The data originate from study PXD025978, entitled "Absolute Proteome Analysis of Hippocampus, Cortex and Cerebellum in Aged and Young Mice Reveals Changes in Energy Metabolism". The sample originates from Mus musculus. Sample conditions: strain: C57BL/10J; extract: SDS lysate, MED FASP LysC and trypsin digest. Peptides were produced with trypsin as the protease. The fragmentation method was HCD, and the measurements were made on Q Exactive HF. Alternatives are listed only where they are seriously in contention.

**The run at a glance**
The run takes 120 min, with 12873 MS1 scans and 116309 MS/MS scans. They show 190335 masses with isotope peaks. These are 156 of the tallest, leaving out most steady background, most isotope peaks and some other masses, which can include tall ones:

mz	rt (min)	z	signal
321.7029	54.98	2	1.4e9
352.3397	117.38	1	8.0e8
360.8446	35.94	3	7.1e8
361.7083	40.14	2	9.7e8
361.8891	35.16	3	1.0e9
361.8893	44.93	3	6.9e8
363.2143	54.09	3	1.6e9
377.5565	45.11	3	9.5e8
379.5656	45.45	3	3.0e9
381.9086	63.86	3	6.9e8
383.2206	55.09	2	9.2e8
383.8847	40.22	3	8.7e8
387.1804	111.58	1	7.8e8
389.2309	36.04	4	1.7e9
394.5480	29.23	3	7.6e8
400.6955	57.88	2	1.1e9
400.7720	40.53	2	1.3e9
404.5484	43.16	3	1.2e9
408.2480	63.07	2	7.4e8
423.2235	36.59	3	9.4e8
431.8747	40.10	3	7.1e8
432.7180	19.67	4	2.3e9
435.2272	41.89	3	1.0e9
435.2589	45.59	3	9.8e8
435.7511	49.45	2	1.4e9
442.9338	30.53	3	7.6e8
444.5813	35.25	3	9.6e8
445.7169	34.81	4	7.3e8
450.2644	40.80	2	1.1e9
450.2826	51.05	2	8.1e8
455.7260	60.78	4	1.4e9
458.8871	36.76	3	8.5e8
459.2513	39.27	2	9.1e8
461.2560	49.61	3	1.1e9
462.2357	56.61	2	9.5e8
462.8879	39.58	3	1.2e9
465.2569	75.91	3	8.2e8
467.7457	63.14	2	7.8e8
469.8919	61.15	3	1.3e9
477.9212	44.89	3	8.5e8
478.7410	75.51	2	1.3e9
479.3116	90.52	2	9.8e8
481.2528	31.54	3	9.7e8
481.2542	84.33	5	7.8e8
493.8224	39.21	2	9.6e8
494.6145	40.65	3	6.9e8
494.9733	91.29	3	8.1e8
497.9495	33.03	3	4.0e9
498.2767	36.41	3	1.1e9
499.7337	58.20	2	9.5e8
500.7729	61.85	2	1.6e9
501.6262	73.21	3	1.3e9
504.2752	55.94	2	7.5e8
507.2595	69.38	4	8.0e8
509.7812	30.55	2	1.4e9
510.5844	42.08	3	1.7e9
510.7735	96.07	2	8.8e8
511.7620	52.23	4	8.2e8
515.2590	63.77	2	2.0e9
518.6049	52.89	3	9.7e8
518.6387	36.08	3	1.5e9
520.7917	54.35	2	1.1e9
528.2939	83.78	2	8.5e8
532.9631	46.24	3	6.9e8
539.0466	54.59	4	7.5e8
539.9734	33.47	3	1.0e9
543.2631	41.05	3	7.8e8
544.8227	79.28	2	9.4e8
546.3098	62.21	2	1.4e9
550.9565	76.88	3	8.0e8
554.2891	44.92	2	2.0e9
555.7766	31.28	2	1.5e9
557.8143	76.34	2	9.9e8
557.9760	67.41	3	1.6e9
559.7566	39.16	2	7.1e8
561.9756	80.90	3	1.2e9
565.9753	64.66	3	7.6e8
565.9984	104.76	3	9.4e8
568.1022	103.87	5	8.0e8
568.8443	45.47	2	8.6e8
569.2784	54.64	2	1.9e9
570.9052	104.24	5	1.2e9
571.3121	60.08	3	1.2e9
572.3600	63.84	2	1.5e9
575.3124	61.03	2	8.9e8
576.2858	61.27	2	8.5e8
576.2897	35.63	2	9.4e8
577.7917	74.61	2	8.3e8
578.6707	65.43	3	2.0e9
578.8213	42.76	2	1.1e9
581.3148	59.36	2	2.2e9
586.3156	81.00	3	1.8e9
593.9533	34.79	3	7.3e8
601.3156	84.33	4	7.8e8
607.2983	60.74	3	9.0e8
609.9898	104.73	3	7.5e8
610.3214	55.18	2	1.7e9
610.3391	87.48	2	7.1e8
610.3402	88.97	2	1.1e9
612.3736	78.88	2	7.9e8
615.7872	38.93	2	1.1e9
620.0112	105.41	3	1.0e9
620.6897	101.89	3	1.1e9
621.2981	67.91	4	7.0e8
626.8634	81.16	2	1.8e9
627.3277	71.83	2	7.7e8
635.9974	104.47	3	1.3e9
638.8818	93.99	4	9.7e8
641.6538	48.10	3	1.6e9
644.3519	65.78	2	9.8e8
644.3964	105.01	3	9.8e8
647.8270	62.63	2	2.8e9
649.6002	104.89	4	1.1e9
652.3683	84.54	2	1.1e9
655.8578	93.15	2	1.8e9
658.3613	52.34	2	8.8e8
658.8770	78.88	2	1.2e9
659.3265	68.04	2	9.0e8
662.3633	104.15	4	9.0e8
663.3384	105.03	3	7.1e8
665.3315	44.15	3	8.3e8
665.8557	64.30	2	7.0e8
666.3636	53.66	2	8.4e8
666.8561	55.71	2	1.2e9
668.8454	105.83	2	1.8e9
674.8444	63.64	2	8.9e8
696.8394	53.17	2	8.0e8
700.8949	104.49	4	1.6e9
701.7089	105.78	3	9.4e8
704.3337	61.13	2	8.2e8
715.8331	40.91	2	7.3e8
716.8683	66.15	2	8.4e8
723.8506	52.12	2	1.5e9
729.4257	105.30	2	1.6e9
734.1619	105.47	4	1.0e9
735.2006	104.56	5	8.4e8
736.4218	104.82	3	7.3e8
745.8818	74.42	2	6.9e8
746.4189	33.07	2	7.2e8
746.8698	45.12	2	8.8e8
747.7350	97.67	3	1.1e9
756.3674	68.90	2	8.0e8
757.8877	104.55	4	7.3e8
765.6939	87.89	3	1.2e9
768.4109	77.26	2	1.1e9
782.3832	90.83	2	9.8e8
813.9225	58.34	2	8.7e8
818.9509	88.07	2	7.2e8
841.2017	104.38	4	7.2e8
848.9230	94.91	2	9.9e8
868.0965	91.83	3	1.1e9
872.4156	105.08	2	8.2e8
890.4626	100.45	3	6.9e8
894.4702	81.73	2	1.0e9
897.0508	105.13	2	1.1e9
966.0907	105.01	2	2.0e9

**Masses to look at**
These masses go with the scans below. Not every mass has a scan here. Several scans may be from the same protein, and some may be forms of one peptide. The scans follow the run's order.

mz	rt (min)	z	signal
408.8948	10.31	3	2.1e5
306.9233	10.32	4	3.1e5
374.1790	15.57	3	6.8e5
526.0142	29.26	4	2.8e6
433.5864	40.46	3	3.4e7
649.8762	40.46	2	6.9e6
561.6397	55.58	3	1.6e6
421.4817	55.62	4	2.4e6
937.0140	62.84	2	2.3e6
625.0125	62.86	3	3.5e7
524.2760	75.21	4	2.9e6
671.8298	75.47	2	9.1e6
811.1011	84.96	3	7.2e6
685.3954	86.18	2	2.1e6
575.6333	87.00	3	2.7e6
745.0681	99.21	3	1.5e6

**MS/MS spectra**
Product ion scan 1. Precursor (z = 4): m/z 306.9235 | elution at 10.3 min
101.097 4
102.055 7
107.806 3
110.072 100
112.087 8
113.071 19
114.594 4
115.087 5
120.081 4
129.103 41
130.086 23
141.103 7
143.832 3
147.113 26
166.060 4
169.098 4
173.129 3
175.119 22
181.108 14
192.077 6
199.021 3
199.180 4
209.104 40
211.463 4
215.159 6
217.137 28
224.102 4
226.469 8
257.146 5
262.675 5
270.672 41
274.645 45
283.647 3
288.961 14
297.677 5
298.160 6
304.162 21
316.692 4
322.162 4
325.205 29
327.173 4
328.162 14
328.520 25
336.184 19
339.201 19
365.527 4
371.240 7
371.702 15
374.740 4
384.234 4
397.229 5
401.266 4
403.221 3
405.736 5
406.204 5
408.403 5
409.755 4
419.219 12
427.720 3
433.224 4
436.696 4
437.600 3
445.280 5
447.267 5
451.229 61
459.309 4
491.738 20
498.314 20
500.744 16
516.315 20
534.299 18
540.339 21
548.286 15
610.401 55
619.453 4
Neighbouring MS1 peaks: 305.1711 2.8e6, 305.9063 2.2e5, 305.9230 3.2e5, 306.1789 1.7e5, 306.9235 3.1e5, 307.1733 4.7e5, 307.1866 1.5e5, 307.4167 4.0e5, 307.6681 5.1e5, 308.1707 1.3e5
Possible identities:
  RVQRHPFER - very strong
Protein: Clustered mitochondria protein homolog (Cluh, Q5SW19)
Ions assigned: 102.055 [Imm-E] | 110.072 [Imm-H] | 112.087 [Imm-R-NH3] | 120.081 [Imm-F] | 175.119 [y1] | 226.469 [b5(3+)] | 270.672 [b4(2+)] | 274.645 [y4(2+)] | 304.162 [y2] | 339.201 [b5(2+)] | 384.234 [b3] | 433.224 [y3-H2O] | 451.229 [y3] | 540.339 [b4] | 548.286 [y4]

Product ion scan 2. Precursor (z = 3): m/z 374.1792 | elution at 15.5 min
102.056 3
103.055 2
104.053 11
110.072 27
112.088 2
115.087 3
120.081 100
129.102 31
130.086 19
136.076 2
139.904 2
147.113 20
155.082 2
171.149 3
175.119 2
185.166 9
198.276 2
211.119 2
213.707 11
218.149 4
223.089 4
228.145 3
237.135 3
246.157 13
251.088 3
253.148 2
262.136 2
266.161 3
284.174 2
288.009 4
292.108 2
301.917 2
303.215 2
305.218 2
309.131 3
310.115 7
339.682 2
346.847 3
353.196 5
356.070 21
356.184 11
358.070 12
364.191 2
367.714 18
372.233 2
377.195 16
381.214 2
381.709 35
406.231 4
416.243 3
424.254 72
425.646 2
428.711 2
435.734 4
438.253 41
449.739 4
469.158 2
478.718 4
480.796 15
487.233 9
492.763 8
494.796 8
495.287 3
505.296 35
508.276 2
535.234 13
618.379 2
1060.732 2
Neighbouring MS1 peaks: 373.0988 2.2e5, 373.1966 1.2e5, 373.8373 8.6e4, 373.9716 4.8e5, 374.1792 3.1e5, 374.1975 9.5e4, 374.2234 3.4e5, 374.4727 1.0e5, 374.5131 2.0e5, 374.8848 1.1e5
Possible identities:
  FCNNHVSTAK - very strong
Protein: Phospholipid-transporting ATPase IA (Atp8a1, P70704)
Ions assigned: 110.072 [Imm-H] | 120.081 [Imm-F] | 129.102 [y1-H2O] | 130.086 [y1-NH3] | 147.113 [y1] | 218.149 [y2] | 223.089 [a2] | 251.088 [b2] | 406.231 [y4] | 478.718 [y9-NH3(2+)] | 487.233 [y9(2+)] | 505.296 [y5]

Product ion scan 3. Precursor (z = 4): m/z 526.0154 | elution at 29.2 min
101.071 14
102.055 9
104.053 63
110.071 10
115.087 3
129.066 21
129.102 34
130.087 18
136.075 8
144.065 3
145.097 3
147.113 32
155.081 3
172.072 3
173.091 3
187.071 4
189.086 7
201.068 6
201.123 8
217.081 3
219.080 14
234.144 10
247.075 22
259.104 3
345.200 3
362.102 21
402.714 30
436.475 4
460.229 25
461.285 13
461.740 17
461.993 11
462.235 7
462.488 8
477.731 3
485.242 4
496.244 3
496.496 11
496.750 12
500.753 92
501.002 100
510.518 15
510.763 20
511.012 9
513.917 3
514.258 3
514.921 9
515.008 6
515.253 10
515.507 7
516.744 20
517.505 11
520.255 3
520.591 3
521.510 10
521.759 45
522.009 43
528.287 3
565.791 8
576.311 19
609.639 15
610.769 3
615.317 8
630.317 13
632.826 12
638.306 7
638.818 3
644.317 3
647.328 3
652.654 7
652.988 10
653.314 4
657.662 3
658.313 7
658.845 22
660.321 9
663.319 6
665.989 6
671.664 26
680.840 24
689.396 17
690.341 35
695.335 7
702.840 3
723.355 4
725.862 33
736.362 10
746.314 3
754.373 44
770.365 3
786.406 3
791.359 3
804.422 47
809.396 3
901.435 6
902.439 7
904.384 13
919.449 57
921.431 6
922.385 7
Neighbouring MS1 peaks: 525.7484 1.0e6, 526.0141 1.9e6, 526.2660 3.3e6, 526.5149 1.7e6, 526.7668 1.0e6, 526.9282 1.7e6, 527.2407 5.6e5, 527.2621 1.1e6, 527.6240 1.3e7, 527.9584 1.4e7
Possible identities: no peptide assigned

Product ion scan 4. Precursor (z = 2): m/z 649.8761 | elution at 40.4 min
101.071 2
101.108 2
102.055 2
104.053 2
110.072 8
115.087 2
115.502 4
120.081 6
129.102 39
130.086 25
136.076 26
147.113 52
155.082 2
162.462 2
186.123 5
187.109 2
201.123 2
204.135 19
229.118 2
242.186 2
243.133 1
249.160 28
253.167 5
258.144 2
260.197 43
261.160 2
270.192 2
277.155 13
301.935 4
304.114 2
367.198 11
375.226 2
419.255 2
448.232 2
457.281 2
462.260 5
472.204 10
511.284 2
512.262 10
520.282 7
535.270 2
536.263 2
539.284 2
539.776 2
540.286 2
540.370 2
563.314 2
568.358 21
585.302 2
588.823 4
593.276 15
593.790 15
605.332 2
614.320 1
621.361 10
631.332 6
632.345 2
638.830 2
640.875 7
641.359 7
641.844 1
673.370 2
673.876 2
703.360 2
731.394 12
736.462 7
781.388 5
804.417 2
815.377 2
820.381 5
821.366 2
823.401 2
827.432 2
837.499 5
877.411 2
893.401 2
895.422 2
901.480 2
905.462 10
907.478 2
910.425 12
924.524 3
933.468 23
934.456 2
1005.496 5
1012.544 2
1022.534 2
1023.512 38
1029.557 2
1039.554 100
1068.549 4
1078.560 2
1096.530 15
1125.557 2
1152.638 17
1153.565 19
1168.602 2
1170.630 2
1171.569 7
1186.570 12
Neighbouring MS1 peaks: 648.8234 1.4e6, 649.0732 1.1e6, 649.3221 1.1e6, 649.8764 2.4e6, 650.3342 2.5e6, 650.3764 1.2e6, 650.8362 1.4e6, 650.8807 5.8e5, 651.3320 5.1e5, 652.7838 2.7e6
Possible identities:
  IRQGLPATSDIK - very strong
Protein: Phospholipid-transporting ATPase IA (Atp8a1, P70704)
Ions assigned: 101.071 [Imm-Q] | 101.108 [Imm-K] | 129.102 [y1-H2O] | 130.086 [y1-NH3] | 147.113 [y1] | 201.123 [DI-CO internal] | 229.118 [DI internal] | 242.186 [y2-H2O] | 253.167 [b2-NH3] | 260.197 [y2] | 270.192 [b2] | 304.114 [TSD internal] | 375.226 [y3] | 419.255 [b8(2+)] | 462.260 [y4] | 472.204 [PATSD internal] | 520.282 [b10(2+)] | 568.358 [b5] | 640.875 [precursor-H2O(2+)] | 641.359 [precursor-NH3(2+)] | 731.394 [y7] | 837.499 [b8] | 924.524 [b9] | 1022.534 [b10-NH3] | 1029.557 [y10] | 1039.554 [b10] | 1152.638 [b11]
Another precursor seems to contribute: LYLEREEYGK [z=2] - 204.135 [y2] | 277.155 [b2] | 367.198 [y3] | 781.388 [y6] | 910.425 [y7] | 933.468 [b7] | 1023.512 [y8] | 1096.530 [b8] | 1186.570 [y9]

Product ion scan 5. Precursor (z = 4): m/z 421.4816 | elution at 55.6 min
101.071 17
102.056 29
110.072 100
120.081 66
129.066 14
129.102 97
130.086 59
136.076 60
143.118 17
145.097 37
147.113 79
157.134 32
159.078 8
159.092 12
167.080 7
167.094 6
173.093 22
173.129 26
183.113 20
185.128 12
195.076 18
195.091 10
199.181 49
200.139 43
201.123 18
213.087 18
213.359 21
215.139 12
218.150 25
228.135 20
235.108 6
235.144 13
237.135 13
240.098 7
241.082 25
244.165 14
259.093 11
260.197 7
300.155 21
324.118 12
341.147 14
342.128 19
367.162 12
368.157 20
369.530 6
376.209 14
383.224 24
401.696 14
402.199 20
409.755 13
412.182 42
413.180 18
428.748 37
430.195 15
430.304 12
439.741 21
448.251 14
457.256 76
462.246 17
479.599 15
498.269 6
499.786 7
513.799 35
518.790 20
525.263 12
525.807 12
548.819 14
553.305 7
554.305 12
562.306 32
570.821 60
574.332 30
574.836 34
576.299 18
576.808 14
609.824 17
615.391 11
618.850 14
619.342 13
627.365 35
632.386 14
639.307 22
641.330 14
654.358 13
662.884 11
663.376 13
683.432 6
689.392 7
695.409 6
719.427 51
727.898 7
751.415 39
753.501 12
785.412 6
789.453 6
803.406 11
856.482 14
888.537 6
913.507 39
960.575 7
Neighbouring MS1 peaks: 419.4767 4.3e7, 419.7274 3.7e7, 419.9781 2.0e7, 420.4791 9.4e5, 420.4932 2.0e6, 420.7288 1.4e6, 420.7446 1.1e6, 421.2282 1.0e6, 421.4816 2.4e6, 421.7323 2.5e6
Possible identities:
  QETAINIGHSCRLLK - very strong
Protein: Phospholipid-transporting ATPase IA (Atp8a1, P70704)
Ions assigned: 101.071 [a1] | 102.056 [Imm-E] | 110.072 [Imm-H] | 129.102 [y1-H2O] | 130.086 [y1-NH3] | 147.113 [y1] | 240.098 [b2-H2O] | 241.082 [b2-NH3] | 260.197 [y2] | 341.147 [b3-H2O] | 342.128 [b3-NH3] | 402.199 [a4] | 412.182 [b4-H2O] | 428.748 [y7(2+)] | 430.195 [b4] | 448.251 [y8-H2O(2+)] | 457.256 [y8(2+)] | 513.799 [y9(2+)] | 525.263 [b5-H2O] | 562.306 [y10-NH3(2+)] | 570.821 [y10(2+)] | 618.850 [y11-NH3(2+)] | 627.365 [y11(2+)] | 632.386 [y5] | 639.307 [b6-H2O] | 654.358 [y12-NH3(2+)] | 662.884 [y12(2+)] | 719.427 [y6] | 856.482 [y7] | 913.507 [y8]

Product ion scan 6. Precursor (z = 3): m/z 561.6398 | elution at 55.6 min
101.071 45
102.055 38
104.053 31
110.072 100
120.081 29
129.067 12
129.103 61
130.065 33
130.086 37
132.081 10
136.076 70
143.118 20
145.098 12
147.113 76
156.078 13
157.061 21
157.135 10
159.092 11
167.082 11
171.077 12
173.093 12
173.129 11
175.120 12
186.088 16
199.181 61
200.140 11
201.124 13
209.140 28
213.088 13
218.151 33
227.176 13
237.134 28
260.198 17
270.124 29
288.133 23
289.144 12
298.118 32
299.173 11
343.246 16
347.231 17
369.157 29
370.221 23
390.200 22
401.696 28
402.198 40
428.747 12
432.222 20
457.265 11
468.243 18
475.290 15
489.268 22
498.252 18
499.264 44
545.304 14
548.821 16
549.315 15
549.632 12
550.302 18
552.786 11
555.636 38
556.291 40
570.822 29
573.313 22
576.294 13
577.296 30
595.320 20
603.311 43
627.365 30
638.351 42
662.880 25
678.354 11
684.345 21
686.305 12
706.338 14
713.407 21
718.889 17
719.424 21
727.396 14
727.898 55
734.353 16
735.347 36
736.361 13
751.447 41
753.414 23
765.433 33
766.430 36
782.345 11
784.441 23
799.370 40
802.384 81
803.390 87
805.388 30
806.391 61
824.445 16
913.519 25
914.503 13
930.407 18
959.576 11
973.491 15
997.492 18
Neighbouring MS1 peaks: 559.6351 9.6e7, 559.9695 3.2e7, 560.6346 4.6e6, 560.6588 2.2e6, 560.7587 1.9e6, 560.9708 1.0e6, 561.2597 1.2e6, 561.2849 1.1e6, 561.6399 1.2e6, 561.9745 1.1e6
Same neutral mass as scan 5, in a different charge state and at about the same time. The peaks in common include that scan's y1, y2, y6, y7(2+), y8, y10(2+), y11(2+) and y12(2+).
Possible identities:
  QETAINIGHSCRLLK - very strong
Protein: Phospholipid-transporting ATPase IA (Atp8a1, P70704)
Ions assigned: 101.071 [a1] | 102.055 [Imm-E] | 110.072 [Imm-H] | 129.103 [y1-H2O] | 130.086 [y1-NH3] | 147.113 [y1] | 260.198 [y2] | 428.747 [y7(2+)] | 555.636 [precursor-H2O(3+)] | 570.822 [y10(2+)] | 627.365 [y11(2+)] | 662.880 [y12(2+)] | 713.407 [y13(2+)] | 719.424 [y6] | 913.519 [y8]
Another precursor seems to contribute: RNVEGQDMLYQSLK [z=3] - 347.231 [y3] | 370.221 [b3] | 475.290 [y4] | 499.264 [b4] | 638.351 [y5] | 684.345 [b6] | 799.370 [b7]

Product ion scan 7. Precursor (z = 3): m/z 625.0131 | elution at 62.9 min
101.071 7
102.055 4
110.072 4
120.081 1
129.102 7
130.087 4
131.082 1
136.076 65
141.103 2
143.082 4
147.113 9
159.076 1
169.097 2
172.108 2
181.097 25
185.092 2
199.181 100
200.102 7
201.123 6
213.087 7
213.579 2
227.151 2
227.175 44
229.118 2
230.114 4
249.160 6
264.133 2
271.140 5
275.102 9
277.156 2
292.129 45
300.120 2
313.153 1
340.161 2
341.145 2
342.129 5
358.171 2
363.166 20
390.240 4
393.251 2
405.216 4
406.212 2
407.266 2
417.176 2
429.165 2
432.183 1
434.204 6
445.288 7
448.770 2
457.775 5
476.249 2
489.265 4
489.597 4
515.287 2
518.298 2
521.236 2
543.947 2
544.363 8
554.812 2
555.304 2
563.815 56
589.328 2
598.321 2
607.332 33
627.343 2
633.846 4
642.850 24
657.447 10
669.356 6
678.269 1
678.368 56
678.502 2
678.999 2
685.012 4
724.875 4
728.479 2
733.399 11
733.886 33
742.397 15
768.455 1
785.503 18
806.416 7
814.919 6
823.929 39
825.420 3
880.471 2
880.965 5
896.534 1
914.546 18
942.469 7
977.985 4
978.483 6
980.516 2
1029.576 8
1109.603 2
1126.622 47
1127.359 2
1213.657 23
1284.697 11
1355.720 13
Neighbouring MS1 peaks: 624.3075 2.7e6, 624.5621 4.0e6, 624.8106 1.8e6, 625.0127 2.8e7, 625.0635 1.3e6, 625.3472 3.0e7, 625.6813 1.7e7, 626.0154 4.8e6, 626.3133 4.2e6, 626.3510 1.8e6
Possible identities:
  IIYQAASPDEGALVRAAK - very strong
Protein: Phospholipid-transporting ATPase IA (Atp8a1, P70704)
Ions assigned: 101.071 [Imm-Q] | 102.055 [Imm-E] | 129.102 [y1-H2O] | 130.087 [y1-NH3] | 131.082 [AS-CO internal] | 136.076 [Imm-Y] | 143.082 [AA internal] | 147.113 [y1] | 159.076 [AS internal] | 172.108 [QA-CO internal] | 185.092 [SP internal] | 199.181 [a2] | 200.102 [QA internal] | 201.123 [y2-NH3] | 213.087 [PD internal] | 227.175 [b2] | 230.114 [AAS internal] | 249.160 [IY-CO internal] | 264.133 [YQ-CO internal] | 271.140 [QAA internal] | 277.156 [IY internal] | 292.129 [YQ internal] | 300.120 [SPD internal] | 342.129 [PDE internal] | 358.171 [QAAS internal] | 363.166 [YQA internal] | 390.240 [b3] | 393.251 [y8(2+)] | 405.216 [IYQ internal] | 429.165 [SPDE internal] | 434.204 [YQAA internal] | 445.288 [y4] | 448.770 [y9-H2O(2+)] | 457.775 [y9(2+)] | 476.249 [IYQA internal] | 515.287 [y10(2+)] | 518.298 [b4] | 544.363 [y5] | 554.812 [y11-H2O(2+)] | 555.304 [y11-NH3(2+)] | 563.815 [y11(2+)] | 589.328 [b5] | 598.321 [y12-H2O(2+)] | 607.332 [y12(2+)] | 633.846 [y13-H2O(2+)] | 642.850 [y13(2+)] | 657.447 [y6] | 669.356 [y14-H2O(2+)] | 678.368 [y14(2+)] | 728.479 [y7] | 733.399 [y15-H2O(2+)] | 733.886 [y15-NH3(2+)] | 742.397 [y15(2+)] | 785.503 [y8] | 814.919 [y16-H2O(2+)] | 823.929 [y16(2+)] | 880.471 [y17(2+)] | 896.534 [y9-H2O] | 914.546 [y9] | 1029.576 [y10] | 1109.603 [y11-NH3] | 1126.622 [y11] | 1213.657 [y12] | 1284.697 [y13] | 1355.720 [y14]

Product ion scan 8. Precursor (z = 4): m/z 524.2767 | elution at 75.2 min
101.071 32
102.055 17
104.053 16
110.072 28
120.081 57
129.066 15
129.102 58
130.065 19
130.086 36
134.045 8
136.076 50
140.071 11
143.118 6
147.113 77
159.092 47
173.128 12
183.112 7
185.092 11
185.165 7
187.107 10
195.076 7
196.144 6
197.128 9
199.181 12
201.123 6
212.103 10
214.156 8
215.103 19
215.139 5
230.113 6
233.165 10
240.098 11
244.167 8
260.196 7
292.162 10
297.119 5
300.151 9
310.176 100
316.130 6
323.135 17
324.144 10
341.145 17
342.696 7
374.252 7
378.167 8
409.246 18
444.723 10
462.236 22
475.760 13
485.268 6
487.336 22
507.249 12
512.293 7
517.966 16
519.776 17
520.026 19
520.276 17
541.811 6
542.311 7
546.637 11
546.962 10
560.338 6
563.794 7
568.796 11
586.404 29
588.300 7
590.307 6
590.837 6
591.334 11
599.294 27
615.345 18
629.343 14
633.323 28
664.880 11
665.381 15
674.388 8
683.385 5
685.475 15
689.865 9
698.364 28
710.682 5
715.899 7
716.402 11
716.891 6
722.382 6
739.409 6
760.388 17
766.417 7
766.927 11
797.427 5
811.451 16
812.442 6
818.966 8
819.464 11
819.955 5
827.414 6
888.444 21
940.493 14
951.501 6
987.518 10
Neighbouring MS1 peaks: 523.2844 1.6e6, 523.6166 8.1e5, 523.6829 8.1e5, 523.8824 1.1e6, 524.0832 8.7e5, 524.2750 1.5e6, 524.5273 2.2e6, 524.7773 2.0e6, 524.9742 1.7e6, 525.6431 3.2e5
Possible identities:
  QTQVLRNGAWEIVHWEK - very strong
Protein: Phospholipid-transporting ATPase IA (Atp8a1, P70704)
Ions assigned: 101.071 [a1] | 102.055 [Imm-E] | 110.072 [Imm-H] | 129.102 [y1-H2O] | 130.065 [y2-NH3(2+)] | 130.086 [y1-NH3] | 147.113 [y1] | 159.092 [Imm-W] | 212.103 [b2-H2O] | 230.113 [b2] | 300.151 [y4(2+)] | 341.145 [b3-NH3] | 462.236 [y3] | 475.760 [b9-H2O(2+)] | 519.776 [precursor-H2O(4+)] | 520.026 [precursor-NH3(4+)] | 520.276 [precursor-NH3(4+)+i] | 563.794 [y8(2+)] | 568.796 [b10-H2O(2+)] | 590.307 [y9-H2O(2+)] | 599.294 [y4] | 633.323 [b11-H2O(2+)] | 689.865 [b12-H2O(2+)] | 698.364 [y5] | 739.409 [b13-H2O(2+)] | 811.451 [y6] | 940.493 [y7] | 951.501 [b9-NH3]

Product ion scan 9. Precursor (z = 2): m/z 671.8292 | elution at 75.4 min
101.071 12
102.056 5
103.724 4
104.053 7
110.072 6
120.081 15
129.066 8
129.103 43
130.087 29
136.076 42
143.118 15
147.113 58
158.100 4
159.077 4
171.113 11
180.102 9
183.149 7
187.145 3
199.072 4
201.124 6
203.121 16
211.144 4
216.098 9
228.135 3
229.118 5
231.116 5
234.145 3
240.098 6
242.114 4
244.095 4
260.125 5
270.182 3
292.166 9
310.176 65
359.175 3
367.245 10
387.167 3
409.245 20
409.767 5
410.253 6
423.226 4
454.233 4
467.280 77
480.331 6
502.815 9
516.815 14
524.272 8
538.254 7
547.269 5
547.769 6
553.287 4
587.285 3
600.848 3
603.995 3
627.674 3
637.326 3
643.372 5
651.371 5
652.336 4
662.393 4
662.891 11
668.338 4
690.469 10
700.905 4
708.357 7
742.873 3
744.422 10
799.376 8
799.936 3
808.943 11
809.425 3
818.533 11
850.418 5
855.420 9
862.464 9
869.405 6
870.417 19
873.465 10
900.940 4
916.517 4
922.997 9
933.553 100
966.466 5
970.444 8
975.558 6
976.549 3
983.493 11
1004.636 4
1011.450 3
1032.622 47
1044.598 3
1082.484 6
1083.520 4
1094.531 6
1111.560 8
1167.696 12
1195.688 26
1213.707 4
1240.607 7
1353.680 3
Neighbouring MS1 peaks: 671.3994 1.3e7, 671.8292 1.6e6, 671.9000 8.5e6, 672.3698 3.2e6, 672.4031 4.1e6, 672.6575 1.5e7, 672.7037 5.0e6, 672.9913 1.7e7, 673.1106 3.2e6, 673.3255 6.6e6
Possible identities:
  TGTLTCNVMQFK - weak
Protein: Phospholipid-transporting ATPase IA (Atp8a1, P70704), if the peptide is right
Ions assigned: 101.071 [Imm-Q] | 104.053 [Imm-M] | 120.081 [Imm-F] | 129.103 [y1-H2O] | 130.087 [y1-NH3] | 147.113 [y1] | 159.077 [b2] | 242.114 [b3-H2O] | 260.125 [b3] | 553.287 [y4] | 652.336 [y5] | 869.405 [y7] | 970.444 [y8] | 1083.520 [y9]

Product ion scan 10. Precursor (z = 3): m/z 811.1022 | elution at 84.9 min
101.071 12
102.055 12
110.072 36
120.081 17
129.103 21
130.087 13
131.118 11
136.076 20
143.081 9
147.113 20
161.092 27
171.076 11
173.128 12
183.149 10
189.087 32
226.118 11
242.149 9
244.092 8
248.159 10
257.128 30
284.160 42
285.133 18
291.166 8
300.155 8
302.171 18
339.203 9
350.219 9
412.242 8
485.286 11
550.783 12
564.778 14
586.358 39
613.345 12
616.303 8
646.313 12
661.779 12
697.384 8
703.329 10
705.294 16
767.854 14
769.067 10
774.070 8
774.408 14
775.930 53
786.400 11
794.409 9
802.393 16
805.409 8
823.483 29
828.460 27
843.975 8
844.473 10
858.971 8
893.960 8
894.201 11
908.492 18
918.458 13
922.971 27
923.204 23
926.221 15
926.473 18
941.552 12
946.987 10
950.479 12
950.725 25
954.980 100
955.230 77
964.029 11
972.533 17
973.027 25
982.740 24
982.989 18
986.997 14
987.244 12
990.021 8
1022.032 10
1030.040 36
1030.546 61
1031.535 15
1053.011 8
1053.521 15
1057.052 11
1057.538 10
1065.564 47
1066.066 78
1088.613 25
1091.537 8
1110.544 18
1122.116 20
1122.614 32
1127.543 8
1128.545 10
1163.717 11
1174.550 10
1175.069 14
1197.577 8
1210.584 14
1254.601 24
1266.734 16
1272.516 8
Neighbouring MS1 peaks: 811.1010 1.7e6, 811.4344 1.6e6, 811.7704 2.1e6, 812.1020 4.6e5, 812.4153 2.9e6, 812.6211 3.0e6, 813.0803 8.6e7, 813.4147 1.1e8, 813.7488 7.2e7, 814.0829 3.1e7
Possible identities:
  TSLADQEEVRTIFINQPQLTK - very strong
Protein: Phospholipid-transporting ATPase IA (Atp8a1, P70704)
Ions assigned: 101.071 [Imm-Q] | 102.055 [Imm-E] | 120.081 [Imm-F] | 129.103 [y1-H2O] | 130.087 [y1-NH3] | 147.113 [y1] | 161.092 [a2] | 171.076 [b2-H2O] | 189.087 [b2] | 248.159 [y2] | 284.160 [b3-H2O] | 300.155 [LAD internal] | 302.171 [b3] | 339.203 [PQL internal] | 586.358 [y5] | 616.303 [b6] | 697.384 [y6-NH3] | 828.460 [y7] | 843.975 [y14(2+)] | 844.473 [y14(2+)+i] | 908.492 [y15(2+)] | 941.552 [y8] | 964.029 [y16-NH3(2+)] | 972.533 [y16(2+)] | 973.027 [y16(2+)+i] | 1030.040 [y17(2+)] | 1030.546 [y17(2+)+i] | 1057.052 [y18-NH3(2+)] | 1065.564 [y18(2+)] | 1066.066 [y18(2+)+i] | 1088.613 [y9] | 1122.116 [y19(2+)] | 1122.614 [y19(2+)+i]

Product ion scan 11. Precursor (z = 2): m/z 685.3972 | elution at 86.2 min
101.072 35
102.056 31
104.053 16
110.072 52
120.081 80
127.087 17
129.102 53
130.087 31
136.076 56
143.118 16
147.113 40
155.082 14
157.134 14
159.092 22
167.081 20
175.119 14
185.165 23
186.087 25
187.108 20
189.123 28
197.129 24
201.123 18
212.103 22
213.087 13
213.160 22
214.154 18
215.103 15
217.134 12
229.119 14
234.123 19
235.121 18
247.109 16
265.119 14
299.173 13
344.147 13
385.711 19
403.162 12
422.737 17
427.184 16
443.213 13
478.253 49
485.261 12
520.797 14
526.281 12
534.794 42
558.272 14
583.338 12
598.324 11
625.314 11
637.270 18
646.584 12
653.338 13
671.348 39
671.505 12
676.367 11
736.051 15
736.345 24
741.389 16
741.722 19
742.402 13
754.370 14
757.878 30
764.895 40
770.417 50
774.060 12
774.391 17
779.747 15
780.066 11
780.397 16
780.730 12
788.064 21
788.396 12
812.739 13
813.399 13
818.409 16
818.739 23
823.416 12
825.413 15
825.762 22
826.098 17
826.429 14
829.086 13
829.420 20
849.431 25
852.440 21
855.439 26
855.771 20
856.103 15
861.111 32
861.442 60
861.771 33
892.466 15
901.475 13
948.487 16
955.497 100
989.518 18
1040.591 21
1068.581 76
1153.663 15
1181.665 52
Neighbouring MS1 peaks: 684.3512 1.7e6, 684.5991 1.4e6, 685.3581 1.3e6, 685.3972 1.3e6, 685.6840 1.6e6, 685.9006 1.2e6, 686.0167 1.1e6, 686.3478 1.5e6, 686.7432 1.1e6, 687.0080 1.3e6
Possible identities:
  ERNSALVGQLLVA - very strong
Protein: D-ribitol-5-phosphate cytidylyltransferase (Crppa, Q5RJG7)
Ions assigned: 101.072 [Imm-Q] | 102.056 [a1] | 189.123 [y2] | 299.173 [GQL internal] | 385.711 [b7(2+)] | 478.253 [b9(2+)] | 526.281 [b10-NH3(2+)] | 534.794 [b10(2+)] | 653.338 [b6-H2O] | 671.348 [b6] | 770.417 [b7] | 955.497 [b9] | 1040.591 [a10] | 1068.581 [b10] | 1153.663 [a11] | 1181.665 [b11]

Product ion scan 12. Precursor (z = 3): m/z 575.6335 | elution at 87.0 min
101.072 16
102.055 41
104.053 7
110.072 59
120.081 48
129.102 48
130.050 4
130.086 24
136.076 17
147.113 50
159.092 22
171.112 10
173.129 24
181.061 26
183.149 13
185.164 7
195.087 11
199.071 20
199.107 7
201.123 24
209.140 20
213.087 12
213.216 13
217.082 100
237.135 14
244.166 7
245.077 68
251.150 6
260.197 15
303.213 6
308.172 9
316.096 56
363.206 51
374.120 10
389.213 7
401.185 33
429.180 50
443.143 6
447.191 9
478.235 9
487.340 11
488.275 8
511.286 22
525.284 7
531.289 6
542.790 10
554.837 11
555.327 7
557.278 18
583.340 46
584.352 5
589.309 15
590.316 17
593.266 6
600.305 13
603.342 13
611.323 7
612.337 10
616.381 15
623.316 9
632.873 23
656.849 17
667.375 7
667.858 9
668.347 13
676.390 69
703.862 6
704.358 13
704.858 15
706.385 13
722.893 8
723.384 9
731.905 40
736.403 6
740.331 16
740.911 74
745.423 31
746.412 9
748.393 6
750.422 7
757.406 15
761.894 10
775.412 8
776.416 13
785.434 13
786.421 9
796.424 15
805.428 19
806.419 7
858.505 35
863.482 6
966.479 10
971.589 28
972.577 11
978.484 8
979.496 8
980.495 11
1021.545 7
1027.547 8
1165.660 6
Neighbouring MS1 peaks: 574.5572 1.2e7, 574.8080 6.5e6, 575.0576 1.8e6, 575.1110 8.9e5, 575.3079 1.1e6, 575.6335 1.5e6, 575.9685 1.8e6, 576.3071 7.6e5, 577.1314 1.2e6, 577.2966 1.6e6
Possible identities:
  DEESVGHLLEEALRK - very strong
Protein: D-ribitol-5-phosphate cytidylyltransferase (Crppa, Q5RJG7)
Ions assigned: 102.055 [Imm-E] | 110.072 [Imm-H] | 129.102 [y1-H2O] | 130.086 [y1-NH3] | 147.113 [y1] | 195.087 [GH internal] | 217.082 [a2] | 245.077 [b2] | 251.150 [HL internal] | 303.213 [y2] | 308.172 [GHL internal] | 374.120 [b3] | 443.143 [b4-H2O] | 487.340 [y4] | 583.340 [y10(2+)] | 616.381 [y5] | 632.873 [y11(2+)] | 667.375 [y12-H2O(2+)] | 676.390 [y12(2+)] | 731.905 [y13-H2O(2+)] | 740.911 [y13(2+)] | 745.423 [y6] | 796.424 [y14-H2O(2+)] | 805.428 [y14(2+)] | 858.505 [y7] | 971.589 [y8] | 1165.660 [y10]

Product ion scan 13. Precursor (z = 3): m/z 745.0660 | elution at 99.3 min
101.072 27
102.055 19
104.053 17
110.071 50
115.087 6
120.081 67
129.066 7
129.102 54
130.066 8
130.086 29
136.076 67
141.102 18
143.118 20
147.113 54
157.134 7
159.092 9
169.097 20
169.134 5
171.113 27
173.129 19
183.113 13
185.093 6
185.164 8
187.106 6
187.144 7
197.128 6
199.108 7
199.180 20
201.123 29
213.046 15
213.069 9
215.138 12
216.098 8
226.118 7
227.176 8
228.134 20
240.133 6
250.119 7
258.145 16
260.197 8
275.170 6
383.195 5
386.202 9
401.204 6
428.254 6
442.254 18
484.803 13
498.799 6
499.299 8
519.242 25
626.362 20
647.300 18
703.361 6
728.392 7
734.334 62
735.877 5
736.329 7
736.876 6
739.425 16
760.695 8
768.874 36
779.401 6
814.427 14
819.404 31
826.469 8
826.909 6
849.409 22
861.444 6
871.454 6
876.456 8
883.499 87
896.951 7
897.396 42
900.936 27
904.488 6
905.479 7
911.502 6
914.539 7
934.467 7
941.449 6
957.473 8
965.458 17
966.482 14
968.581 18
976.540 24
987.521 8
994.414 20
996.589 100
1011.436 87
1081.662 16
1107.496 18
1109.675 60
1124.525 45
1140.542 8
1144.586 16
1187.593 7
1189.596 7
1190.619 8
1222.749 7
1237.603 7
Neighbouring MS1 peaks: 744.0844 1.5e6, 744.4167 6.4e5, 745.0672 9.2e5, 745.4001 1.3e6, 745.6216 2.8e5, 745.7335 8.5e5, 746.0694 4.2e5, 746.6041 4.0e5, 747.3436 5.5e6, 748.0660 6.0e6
Possible identities:
  ERNILLSGLLLNYSQDEQK - very strong
Protein: D-ribitol-5-phosphate cytidylyltransferase (Crppa, Q5RJG7)
Ions assigned: 101.072 [Imm-Q] | 102.055 [a1] | 129.102 [y1-H2O] | 130.086 [y1-NH3] | 136.076 [Imm-Y] | 143.118 [GL-CO internal] | 147.113 [y1] | 171.113 [GL internal] | 173.129 [LS-CO internal] | 183.113 [LS-H2O internal] | 199.180 [IL-CO internal] | 201.123 [LS internal] | 216.098 [SQ internal] | 227.176 [IL internal] | 228.134 [NI internal] | 258.145 [y2-NH3] | 275.170 [y2] | 386.202 [y3-H2O] | 442.254 [b8(2+)] | 498.799 [b9(2+)] | 519.242 [y4] | 626.362 [b5] | 647.300 [y5] | 734.334 [y6] | 826.469 [b7] | 883.499 [b8] | 897.396 [y7] | 994.414 [y8-NH3] | 996.589 [b9] | 1011.436 [y8] | 1107.496 [y9-NH3] | 1109.675 [b10] | 1124.525 [y9] | 1222.749 [b11] | 1237.603 [y10]

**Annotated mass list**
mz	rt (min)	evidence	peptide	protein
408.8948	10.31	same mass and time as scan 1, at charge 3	RVQRHPFER	Cluh
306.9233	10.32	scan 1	RVQRHPFER	Cluh
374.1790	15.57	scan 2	FCNNHVSTAK	Atp8a1
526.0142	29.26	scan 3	not assigned	-
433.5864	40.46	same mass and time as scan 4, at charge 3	IRQGLPATSDIK	Atp8a1
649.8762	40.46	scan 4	IRQGLPATSDIK	Atp8a1
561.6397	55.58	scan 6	QETAINIGHSCRLLK	Atp8a1
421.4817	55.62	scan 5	QETAINIGHSCRLLK	Atp8a1
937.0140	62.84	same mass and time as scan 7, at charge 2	IIYQAASPDEGALVRAAK	Atp8a1
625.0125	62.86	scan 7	IIYQAASPDEGALVRAAK	Atp8a1
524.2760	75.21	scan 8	QTQVLRNGAWEIVHWEK	Atp8a1
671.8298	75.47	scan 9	TGTLTCNVMQFK (uncertain)	Atp8a1, if the peptide is right
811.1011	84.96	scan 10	TSLADQEEVRTIFINQPQLTK	Atp8a1
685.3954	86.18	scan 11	ERNSALVGQLLVA	Crppa
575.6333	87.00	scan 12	DEESVGHLLEEALRK	Crppa
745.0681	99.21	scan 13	ERNILLSGLLLNYSQDEQK	Crppa

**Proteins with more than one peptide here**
- Scans 2, 4, 5, 6, 7, 8 and 10: 6 peptides of Phospholipid-transporting ATPase IA (Atp8a1, P70704). These scans cover residues 28-58, 134-150, 196-207, 499-516 and 689-703 of its 1164 residues. Scan 9 may belong here too.
- Scans 11, 12 and 13: 3 peptides of D-ribitol-5-phosphate cytidylyltransferase (Crppa, Q5RJG7). These scans cover residues 291-305, 399-417 and 435-447 of its 447 residues.